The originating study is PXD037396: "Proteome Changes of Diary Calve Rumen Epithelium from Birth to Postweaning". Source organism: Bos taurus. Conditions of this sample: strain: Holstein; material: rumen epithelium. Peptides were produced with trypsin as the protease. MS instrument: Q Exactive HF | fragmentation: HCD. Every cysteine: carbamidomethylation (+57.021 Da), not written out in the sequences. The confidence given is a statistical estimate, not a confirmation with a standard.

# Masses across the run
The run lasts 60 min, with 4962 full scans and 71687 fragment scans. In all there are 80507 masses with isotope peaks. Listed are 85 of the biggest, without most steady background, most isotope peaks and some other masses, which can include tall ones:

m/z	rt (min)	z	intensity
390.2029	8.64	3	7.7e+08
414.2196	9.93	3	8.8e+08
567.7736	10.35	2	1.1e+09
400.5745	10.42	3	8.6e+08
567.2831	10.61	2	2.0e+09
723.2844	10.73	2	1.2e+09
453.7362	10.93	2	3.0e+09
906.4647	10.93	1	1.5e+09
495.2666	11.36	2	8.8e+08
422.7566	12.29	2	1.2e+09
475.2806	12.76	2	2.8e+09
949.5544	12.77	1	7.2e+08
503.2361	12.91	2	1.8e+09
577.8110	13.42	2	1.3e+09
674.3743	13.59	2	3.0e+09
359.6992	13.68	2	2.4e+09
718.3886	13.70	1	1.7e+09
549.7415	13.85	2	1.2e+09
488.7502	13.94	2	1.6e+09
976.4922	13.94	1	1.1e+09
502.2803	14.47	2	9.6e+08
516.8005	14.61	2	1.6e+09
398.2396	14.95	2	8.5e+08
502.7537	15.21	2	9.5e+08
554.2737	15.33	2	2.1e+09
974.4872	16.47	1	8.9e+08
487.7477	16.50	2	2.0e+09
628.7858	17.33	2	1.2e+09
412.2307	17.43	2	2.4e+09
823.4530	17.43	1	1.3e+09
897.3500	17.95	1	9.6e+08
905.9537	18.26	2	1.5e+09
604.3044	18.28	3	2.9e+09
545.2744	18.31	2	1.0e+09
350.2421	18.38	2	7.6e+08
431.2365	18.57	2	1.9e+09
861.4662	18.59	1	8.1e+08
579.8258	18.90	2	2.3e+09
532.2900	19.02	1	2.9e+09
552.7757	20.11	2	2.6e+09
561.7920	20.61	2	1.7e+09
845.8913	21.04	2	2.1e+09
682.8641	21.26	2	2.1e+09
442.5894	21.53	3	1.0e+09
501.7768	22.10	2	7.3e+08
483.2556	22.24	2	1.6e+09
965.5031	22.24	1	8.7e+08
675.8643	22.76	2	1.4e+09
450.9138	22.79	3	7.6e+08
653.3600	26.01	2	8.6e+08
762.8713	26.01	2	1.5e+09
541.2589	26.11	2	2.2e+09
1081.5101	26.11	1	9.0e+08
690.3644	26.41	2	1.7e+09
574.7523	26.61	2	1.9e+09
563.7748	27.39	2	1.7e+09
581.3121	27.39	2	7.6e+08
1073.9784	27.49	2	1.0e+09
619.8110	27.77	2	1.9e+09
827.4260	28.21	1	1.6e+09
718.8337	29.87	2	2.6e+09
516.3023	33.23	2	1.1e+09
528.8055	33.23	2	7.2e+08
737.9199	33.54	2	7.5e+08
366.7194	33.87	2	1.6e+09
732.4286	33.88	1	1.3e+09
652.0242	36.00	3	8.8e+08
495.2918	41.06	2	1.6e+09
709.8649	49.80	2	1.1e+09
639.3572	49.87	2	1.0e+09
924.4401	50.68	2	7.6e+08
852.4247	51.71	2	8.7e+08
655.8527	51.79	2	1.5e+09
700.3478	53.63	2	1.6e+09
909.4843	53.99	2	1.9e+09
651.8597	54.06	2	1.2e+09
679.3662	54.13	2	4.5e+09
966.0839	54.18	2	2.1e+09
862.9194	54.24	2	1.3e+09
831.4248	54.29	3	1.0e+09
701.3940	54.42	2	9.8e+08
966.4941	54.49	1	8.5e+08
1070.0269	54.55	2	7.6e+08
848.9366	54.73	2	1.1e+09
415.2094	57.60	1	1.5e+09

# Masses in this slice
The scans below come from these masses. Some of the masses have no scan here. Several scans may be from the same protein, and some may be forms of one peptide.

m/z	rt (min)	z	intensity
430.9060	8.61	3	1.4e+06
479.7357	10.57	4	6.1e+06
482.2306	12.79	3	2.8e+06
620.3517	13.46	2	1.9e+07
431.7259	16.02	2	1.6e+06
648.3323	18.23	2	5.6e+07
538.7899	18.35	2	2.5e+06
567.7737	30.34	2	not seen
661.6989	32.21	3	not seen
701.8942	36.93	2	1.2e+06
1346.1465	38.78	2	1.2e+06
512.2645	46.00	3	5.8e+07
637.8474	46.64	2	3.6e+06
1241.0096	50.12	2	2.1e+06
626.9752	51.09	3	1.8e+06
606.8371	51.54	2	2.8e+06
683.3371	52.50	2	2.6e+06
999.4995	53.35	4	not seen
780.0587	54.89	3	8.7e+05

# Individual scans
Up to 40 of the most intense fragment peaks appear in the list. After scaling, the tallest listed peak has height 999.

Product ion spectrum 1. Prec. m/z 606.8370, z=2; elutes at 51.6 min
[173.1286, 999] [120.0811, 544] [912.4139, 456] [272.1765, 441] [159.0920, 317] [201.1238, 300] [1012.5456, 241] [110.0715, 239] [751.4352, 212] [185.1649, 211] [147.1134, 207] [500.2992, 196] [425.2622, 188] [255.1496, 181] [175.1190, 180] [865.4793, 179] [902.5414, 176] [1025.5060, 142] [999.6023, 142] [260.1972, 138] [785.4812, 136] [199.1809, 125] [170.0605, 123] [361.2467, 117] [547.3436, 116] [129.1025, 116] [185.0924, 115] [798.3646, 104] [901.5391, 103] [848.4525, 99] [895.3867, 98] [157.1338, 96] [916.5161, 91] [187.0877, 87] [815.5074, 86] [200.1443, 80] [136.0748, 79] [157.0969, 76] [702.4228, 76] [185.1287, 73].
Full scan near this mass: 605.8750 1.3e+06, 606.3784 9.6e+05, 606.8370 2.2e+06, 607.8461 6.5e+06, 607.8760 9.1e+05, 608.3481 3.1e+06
Labelled peaks: 147.1134 [y(1) +K]; 260.1972 [y(2) +L]; 361.2467 [y(3) +T]; 547.3436 [y(5) +SV]; 751.4352 [y(7) +GF]; 865.4793 [y(8) +N]; 1012.5456 [y(9) +F]; 201.1238 [b(2) +SI]; 129.1025 [y(1)-H2O]; 848.4525 [y(8)-NH3]; 173.1286 [a(2)]; 120.0811 [imm F]
Best candidate: SIFNGFSVTLK
Confidence in the match: confident

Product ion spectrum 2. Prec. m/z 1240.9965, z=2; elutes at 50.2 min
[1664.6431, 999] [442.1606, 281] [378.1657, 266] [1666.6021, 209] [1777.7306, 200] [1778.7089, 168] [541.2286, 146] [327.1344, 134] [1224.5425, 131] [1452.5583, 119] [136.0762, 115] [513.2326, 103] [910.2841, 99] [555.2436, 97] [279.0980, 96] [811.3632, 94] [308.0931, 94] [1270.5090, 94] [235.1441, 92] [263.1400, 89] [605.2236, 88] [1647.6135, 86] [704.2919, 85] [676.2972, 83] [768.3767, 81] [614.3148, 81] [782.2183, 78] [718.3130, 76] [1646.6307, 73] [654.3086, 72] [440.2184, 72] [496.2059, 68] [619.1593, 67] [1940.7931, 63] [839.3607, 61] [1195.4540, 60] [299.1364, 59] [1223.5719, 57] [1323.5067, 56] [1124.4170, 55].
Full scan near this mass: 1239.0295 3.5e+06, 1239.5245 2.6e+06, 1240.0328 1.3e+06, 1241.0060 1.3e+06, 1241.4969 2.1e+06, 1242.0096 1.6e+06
Labelled peaks: none made
Best candidate: unknown

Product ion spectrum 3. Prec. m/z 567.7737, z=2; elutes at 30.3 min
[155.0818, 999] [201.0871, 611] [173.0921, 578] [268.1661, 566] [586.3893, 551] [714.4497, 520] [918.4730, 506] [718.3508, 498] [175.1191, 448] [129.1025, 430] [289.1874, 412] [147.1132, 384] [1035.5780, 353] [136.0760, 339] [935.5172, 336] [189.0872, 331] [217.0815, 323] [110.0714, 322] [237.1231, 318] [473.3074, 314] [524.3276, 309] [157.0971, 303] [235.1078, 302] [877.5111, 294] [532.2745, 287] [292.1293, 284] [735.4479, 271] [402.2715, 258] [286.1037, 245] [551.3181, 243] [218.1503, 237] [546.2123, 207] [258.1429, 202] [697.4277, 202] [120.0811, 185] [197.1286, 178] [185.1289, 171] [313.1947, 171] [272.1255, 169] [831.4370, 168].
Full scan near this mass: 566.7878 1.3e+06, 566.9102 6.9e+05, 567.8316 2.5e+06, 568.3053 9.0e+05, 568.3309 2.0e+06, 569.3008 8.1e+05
Labelled peaks: 175.1191 [y(1) +R]; 532.2745 [y(4) +VEE]; 718.3508 [y(5) +W]; 831.4370 [y(6) +L]; 918.4730 [y(7) +S]; 217.0815 [b(2) +SE]; 286.1037 [b(3)-H2O]; 189.0872 [a(2)]
Best candidate: SESLWVEER
Confidence in the match: confident
Probable second peptide in the scan: VGTYQLAIAAK, 2+, precursor 567.83. Ions: 147.1132 [y(1)]; 157.0971 [b(2)]; 218.1503 [y(2)]; 258.1429 [b(3)]; 289.1874 [y(3)]; 402.2715 [y(4)]; 473.3074 [y(5)]; 586.3893 [y(6)]; 714.4497 [y(7)]; 877.5111 [y(8)]; 1035.5780 [y(10)]

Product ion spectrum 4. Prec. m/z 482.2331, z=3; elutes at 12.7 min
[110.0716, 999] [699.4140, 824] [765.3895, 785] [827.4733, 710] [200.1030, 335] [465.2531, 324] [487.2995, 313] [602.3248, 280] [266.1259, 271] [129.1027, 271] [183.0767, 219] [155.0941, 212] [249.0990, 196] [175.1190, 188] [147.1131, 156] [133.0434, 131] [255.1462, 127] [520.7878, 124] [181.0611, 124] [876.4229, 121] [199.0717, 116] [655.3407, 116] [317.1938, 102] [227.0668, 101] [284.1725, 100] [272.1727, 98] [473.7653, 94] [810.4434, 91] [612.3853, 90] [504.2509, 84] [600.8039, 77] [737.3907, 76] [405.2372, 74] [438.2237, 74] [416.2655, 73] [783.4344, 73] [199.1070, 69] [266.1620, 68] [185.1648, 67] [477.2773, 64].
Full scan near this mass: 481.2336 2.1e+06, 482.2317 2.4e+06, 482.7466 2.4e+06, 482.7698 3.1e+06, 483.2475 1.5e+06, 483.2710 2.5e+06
Labelled peaks: 147.1131 [y(1) +K]; 284.1725 [y(2) +H]; 655.3407 [y(5) +EEL]; 783.4344 [y(6) +K]; 477.2773 [y(8)++ +GL]; 520.7878 [y(9)++ +S]; 600.8039 [y(10)++ +C]; 129.1027 [y(1)-H2O]; 266.1620 [y(2)-H2O]; 227.0668 [b(2)-H2O]; 110.0716 [imm H]; 133.0434 [imm C(cam)]
Best candidate: EDCSGLKEELHK
Confidence in the match: confident
Probable second peptide in the scan: AQYDAVAAR, 2+, precursor 482.75. Ions: 175.1190 [y(1)]; 200.1030 [b(2)]; 317.1938 [y(3)]; 487.2995 [y(5)]; 602.3248 [y(6)]; 765.3895 [y(7)]

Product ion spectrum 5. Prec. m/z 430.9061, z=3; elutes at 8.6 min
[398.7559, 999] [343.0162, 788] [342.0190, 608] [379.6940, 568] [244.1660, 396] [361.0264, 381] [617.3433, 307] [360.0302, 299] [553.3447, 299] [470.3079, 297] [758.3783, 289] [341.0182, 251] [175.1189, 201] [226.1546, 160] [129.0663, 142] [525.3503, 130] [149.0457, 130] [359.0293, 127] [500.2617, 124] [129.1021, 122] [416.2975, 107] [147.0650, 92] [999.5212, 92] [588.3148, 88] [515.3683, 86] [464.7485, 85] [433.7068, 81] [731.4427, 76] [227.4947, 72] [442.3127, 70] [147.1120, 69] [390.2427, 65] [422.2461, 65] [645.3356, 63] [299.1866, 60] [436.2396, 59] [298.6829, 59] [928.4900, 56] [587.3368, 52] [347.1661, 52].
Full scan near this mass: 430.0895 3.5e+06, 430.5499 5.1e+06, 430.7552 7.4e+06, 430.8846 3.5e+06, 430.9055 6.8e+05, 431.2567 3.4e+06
Labelled peaks: 175.1189 [y(1) +R]; 416.2975 [y(3) +LK]; 515.3683 [y(4) +V]; 731.4427 [y(6) +SE]
Best candidate: EKGSSASEVLKR
Confidence in the match: probable

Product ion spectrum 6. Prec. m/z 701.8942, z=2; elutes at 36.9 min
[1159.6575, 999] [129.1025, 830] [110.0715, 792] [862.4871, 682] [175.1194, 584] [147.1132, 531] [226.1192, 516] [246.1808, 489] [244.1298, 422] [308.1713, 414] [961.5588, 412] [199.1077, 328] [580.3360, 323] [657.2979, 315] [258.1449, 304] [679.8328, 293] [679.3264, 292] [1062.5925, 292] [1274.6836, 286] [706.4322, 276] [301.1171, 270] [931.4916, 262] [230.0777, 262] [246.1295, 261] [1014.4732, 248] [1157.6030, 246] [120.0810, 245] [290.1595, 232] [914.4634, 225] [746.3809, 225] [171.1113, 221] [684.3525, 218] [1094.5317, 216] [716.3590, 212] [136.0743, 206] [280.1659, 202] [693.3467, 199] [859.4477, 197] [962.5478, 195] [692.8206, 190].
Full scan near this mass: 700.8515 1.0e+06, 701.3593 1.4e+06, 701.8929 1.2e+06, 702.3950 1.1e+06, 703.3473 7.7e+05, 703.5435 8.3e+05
Labelled peaks: 147.1132 [y(1) +K]; 246.1808 [y(2) +V]; 862.4871 [y(8)]; 961.5588 [y(9) +V]; 1062.5925 [y(10) +T]; 1159.6575 [y(11) +P]; 580.3360 [y(11)++]; 1274.6836 [y(12) +D]; 244.1298 [b(2) +KD]; 1157.6030 [b(11)]; 129.1025 [y(1)-H2O]; 226.1192 [b(2)-H2O]
Best candidate: KDPTVSSLLTDVK
Confidence in the match: confident

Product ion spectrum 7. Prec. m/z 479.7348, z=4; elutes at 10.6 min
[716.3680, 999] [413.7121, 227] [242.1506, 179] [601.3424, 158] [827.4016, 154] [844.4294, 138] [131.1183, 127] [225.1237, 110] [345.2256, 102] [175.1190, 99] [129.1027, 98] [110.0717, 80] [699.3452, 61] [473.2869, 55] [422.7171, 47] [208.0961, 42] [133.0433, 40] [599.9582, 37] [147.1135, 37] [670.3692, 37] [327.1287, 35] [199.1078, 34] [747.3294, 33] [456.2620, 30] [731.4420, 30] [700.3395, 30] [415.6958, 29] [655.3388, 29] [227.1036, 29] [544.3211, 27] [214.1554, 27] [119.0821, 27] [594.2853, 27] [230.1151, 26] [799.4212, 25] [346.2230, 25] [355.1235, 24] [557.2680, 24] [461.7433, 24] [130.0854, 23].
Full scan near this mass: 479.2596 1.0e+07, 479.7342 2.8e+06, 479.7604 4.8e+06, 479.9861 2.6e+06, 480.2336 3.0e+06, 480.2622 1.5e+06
Labelled peaks: 147.1135 [y(1) +K]; 655.3388 [y(5)]; 230.1151 [b(2) +TQ]; 129.1027 [y(1)-H2O]; 130.0854 [y(1)-NH3]; 327.1287 [b(3)-NH3]; 110.0717 [imm H]; 133.0433 [imm C(cam)]
Best candidate: TQNKEDCSGLKEELHK
Confidence in the match: possible

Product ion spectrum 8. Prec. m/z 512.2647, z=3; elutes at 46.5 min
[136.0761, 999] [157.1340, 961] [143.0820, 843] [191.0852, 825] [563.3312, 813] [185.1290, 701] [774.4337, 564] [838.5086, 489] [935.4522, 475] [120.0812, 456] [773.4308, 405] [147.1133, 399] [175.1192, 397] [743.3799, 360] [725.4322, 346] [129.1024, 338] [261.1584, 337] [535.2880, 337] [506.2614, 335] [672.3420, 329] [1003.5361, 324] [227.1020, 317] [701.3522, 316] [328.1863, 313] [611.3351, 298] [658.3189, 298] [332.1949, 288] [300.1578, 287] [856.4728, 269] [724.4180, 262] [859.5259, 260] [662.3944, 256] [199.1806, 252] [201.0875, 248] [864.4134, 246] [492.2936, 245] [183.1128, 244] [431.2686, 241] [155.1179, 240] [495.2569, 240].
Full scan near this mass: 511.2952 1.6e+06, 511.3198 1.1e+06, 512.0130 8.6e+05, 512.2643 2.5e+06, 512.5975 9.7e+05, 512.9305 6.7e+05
Labelled peaks: 147.1133 [y(1) +K]; 535.2880 [y(5)]; 672.3420 [y(6) +H]; 743.3799 [y(7) +A]; 856.4728 [y(8) +L]; 1003.5361 [y(9) +F]; 129.1024 [y(1)-H2O]; 191.0852 [a(2)]; 506.2614 [p-H2O+++]; 332.1949 [int(AIF)]; 120.0812 [imm F]
Best candidate: SMEAIFLAHGPSFK
Confidence in the match: probable

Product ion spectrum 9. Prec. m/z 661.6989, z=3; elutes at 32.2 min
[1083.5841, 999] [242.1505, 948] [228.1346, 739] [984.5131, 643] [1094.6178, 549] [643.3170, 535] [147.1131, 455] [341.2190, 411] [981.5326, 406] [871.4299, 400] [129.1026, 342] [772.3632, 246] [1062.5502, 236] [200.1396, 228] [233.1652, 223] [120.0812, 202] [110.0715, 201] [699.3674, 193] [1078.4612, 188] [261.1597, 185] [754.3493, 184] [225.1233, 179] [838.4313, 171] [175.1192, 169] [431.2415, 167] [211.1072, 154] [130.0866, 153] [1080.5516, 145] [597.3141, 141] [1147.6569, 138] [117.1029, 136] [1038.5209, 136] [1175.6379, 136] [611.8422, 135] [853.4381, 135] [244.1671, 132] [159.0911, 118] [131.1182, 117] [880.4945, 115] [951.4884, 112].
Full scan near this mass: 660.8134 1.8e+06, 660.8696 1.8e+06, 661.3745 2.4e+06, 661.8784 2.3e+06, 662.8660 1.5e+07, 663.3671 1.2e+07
Labelled peaks: 147.1131 [y(1) +K]; 244.1671 [y(2) +P]; 699.3674 [y(7)]; 261.1597 [b(2) +FL]; 129.1026 [y(1)-H2O]; 130.0866 [y(1)-NH3]; 228.1346 [y(5)-H2O++]; 853.4381 [y(16)-NH3++]; 233.1652 [a(2)]; 110.0715 [imm H]; 120.0812 [imm F]
Best candidate: FLVTSHIHLHVPEGATPK
Confidence in the match: possible

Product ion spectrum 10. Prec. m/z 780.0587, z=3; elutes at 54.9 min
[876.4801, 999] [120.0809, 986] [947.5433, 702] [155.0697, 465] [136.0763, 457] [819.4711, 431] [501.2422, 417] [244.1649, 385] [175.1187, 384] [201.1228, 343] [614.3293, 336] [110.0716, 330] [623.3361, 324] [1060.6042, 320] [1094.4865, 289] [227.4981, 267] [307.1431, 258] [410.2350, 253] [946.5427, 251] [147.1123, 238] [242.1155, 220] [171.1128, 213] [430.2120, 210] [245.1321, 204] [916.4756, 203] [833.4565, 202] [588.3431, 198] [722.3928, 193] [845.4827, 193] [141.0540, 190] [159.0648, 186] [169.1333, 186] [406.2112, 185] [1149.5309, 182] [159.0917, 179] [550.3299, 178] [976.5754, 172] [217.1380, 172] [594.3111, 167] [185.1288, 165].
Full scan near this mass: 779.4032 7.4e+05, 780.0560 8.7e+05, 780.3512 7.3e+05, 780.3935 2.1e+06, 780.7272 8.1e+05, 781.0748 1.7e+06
Labelled peaks: 147.1123 [y(1) +K]; 244.1649 [y(2) +P]; 588.3431 [y(6)]; 171.1128 [b(2) +VA]; 430.2120 [b(4) +MQ]; 120.0809 [imm F]
Best candidate: VAMQDATAQMAMLQFISSGLPK
Confidence in the match: possible

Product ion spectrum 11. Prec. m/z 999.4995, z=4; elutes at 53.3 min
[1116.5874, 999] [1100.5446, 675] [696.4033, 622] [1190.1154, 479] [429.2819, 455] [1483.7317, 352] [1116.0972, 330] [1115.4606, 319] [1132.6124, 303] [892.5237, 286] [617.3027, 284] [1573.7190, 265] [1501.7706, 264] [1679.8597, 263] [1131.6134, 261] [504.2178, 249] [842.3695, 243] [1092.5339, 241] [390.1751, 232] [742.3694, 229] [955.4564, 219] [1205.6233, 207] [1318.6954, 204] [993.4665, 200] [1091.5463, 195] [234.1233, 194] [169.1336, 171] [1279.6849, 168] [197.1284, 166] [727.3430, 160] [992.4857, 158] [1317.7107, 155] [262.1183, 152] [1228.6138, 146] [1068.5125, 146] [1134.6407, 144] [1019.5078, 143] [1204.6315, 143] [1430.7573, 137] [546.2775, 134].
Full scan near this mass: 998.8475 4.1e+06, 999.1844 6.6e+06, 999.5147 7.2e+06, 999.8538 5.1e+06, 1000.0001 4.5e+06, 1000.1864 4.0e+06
Labelled peaks: 429.2819 [y(4)]; 1573.7190 [y(13)]; 696.4033 [b(7)]; 892.5237 [b(9) +PV]; 1134.6407 [b(11) +LE]
Best candidate: KNPSGLVPVLETSQGQLICESAITCEYLDEAYPGKK
Confidence in the match: possible
Probable second peptide in the scan: NFQNIFPPSATLHLSNIPPSISEDDLK, 3+, precursor 998.85. Ions: 262.1183 [b(2)]; 390.1751 [b(3)]; 504.2178 [b(4)]; 617.3027 [b(5)]; 1100.5446 [y(10)]

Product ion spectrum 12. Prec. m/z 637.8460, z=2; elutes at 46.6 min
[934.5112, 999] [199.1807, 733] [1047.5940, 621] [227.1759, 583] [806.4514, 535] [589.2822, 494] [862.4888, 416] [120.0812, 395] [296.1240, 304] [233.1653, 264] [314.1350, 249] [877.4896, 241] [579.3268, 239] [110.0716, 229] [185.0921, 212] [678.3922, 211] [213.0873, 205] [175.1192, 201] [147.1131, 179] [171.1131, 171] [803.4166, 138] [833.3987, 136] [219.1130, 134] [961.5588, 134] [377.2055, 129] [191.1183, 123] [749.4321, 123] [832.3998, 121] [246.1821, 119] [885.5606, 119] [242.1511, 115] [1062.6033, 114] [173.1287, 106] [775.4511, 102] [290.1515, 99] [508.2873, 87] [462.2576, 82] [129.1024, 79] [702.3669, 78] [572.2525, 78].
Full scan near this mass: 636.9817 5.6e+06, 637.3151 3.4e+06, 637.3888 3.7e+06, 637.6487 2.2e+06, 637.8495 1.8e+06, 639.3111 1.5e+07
Compared with scan 6, the neutral mass is about 128.10 Da lighter. Shared peaks include scan 6's y(1), y(2), y(8), y(9) and y(10).
Labelled peaks: 147.1131 [y(1) +K]; 246.1821 [y(2) +V]; 462.2576 [y(4) +TD]; 775.4511 [y(7) +SLL]; 862.4888 [y(8) +S]; 961.5588 [y(9) +V]; 1062.6033 [y(10) +T]; 213.0873 [b(2) +DP]; 314.1350 [b(3) +T]; 129.1024 [y(1)-H2O]; 296.1240 [b(3)-H2O]; 185.0921 [a(2)]
Best candidate: DPTVSSLLTDVK
Confidence in the match: confident
Probable second peptide in the scan: LLLGAGAVAYGIR, 2+, precursor 637.39. Ions: 175.1192 [y(1)]; 227.1759 [b(2)]; 508.2873 [y(4)]; 579.3268 [y(5)]; 678.3922 [y(6)]; 749.4321 [y(7)]; 806.4514 [y(8)]; 877.4896 [y(9)]; 934.5112 [y(10)]; 1047.5940 [y(11)]

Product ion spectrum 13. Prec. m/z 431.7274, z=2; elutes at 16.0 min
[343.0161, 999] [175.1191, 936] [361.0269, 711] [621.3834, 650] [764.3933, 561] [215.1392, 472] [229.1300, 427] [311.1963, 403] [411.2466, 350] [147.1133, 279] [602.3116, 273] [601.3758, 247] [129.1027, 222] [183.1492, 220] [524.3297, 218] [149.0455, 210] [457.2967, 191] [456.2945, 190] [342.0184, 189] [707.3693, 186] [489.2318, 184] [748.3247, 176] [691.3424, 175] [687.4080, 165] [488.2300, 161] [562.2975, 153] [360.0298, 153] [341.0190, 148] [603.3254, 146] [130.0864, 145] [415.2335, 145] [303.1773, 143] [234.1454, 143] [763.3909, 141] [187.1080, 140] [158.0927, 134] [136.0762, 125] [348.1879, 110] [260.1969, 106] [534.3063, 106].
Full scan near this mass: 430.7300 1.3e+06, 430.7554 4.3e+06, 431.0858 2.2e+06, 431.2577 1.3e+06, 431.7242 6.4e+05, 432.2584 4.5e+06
Labelled peaks: 175.1191 [y(1) +R]; 601.3758 [y(5)]; 158.0927 [y(1)-NH3]
Best candidate: TCAELIR
Confidence in the match: unlikely
Could also be: TGTSGRQR (unlikely)

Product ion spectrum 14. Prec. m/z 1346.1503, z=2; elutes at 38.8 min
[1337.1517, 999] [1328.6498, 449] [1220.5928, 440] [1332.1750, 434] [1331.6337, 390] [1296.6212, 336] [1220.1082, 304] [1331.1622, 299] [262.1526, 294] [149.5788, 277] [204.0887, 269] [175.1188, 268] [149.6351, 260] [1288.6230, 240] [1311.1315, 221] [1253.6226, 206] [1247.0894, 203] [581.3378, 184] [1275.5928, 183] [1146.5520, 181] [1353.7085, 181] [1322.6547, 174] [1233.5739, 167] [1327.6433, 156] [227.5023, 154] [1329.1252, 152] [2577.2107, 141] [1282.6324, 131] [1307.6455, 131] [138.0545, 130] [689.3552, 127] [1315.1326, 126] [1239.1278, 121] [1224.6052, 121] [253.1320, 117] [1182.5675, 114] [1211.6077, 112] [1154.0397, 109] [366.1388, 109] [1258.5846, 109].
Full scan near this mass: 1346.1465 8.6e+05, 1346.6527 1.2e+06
Labelled peaks: none made
Best candidate: no reliable match

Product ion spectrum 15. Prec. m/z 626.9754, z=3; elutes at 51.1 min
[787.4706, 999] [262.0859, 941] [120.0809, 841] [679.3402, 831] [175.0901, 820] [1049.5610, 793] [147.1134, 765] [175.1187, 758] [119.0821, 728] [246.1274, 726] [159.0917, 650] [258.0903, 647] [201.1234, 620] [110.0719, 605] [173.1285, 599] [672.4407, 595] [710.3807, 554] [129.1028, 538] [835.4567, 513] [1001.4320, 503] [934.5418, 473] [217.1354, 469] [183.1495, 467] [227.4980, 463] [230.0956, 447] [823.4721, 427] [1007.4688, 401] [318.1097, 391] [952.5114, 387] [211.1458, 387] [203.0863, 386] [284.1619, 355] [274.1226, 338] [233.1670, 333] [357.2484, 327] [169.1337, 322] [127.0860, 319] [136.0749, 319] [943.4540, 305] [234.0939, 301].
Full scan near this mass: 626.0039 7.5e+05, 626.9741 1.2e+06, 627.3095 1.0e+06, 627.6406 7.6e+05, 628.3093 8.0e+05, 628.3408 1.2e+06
Labelled peaks: 147.1134 [y(1) +K]; 357.2484 [y(3) +PI]; 943.4540 [y(8)]; 679.3402 [y(12)++]; 262.0859 [b(2) +TC]; 129.1028 [y(1)-H2O]; 234.0939 [a(2)]; 110.0719 [imm H]; 120.0809 [imm F]
Best candidate: TCLFPFGLHCTGMPIK
Confidence in the match: probable

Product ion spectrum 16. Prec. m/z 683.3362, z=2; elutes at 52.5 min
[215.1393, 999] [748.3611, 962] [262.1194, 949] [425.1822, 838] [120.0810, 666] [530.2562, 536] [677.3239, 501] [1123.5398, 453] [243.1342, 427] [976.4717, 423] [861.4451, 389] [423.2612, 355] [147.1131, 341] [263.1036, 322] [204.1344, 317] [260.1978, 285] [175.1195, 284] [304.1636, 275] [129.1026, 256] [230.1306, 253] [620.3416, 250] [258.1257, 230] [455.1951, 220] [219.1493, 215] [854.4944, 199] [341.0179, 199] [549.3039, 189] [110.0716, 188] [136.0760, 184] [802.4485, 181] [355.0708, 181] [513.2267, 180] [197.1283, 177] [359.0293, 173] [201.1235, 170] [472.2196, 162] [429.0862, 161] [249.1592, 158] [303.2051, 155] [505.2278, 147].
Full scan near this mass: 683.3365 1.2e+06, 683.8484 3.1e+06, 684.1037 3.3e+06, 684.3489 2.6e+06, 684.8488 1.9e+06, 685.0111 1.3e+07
Labelled peaks: 175.1195 [y(1) +R]; 304.1636 [y(2) +E]; 530.2562 [y(4) +PE]; 677.3239 [y(5) +F]; 748.3611 [y(6) +A]; 861.4451 [y(7) +I]; 976.4717 [y(8) +D]; 1123.5398 [y(9) +F]; 243.1342 [b(2) +EI]; 505.2278 [b(4) +FD]; 513.2267 [y(4)-NH3]; 215.1393 [a(2)]; 263.1036 [int(FD)]; 120.0810 [imm F]
Best candidate: EIFDIAFPEER
Confidence in the match: confident

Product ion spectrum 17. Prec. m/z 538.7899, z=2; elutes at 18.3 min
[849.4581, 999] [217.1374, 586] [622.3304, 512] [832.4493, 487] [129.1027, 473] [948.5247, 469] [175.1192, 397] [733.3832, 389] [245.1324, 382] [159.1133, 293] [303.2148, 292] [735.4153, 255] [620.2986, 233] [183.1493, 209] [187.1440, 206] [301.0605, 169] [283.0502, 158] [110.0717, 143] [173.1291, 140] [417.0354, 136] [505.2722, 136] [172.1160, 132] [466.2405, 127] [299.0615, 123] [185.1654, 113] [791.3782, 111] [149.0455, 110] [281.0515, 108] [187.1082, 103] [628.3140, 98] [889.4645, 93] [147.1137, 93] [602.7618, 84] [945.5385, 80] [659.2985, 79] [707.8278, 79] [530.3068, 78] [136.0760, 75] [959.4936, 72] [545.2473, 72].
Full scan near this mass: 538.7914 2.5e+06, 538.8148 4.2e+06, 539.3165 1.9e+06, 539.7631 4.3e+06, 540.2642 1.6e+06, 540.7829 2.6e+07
Labelled peaks: 175.1192 [y(1) +R]; 303.2148 [y(2) +K]; 505.2722 [y(4) +SD]; 620.2986 [y(5) +D]; 733.3832 [y(6) +L]; 832.4493 [y(7) +V]; 945.5385 [y(8) +L]; 245.1324 [b(2) +ML]; 217.1374 [a(2)]
Best candidate: MLVLDSDKR
Confidence in the match: confident
Probable second peptide in the scan: KVNLGVGAYR, 2+, precursor 538.81. Ions: 466.2405 [y(4)]; 622.3304 [y(6)]; 735.4153 [y(7)]; 849.4581 [y(8)]; 948.5247 [y(9)]

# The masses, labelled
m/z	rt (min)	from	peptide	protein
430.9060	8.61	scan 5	EKGSSASEVLKR	SLC25A3
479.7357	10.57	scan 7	TQNKEDCSGLKEELHK (uncertain)	Glutathione-dependent dehydroascorbate reductase (E1BJ08), if the peptide is right
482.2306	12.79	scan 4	EDCSGLKEELHK	Glutathione-dependent dehydroascorbate reductase (E1BJ08)
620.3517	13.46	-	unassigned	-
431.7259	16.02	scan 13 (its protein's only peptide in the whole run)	TCAELIR (only a guess)	NIT1, if the peptide is right (rests on one peptide)
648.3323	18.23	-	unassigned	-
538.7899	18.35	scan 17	MLVLDSDKR	MAPK14
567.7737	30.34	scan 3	SESLWVEER	ENPP3
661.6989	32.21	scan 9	FLVTSHIHLHVPEGATPK (uncertain)	LONP1, if the peptide is right
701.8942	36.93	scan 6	KDPTVSSLLTDVK	Glutathione-dependent dehydroascorbate reductase (E1BJ08)
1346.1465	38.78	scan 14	unassigned	-
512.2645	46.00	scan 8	SMEAIFLAHGPSFK	ENPP3
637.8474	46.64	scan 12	DPTVSSLLTDVK	Glutathione-dependent dehydroascorbate reductase (E1BJ08)
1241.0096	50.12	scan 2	unassigned	-
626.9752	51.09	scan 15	TCLFPFGLHCTGMPIK	LARS1
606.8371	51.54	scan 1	SIFNGFSVTLK	SLC25A3
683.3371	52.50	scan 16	EIFDIAFPEER	LONP1
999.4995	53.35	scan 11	KNPSGLVPVLETSQGQLICESAITCEYLDEAYPGKK (uncertain)	Glutathione-dependent dehydroascorbate reductase (E1BJ08), if the peptide is right
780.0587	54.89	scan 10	VAMQDATAQMAMLQFISSGLPK (only a guess)	ACO2, if the peptide is right

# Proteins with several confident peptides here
- Scans 1 and 5: 2 peptides of Solute carrier family 25 member 3 (SLC25A3, P12234). These scans cover residues 102-112 and 294-305 of its 362 residues.
- Scans 3 and 8: 2 peptides of Ectonucleotide pyrophosphatase/phosphodiesterase family member 3 (ENPP3, P15396). These scans cover residues 490-503 and 822-830 of its 874 residues.
- Scans 4, 6 and 12: 3 peptides of Glutathione-dependent dehydroascorbate reductase (LOC785216, E1BJ08). These scans cover residues 240-251 and 539-551 of its 572 residues. Scans 7 and 11 may belong here too.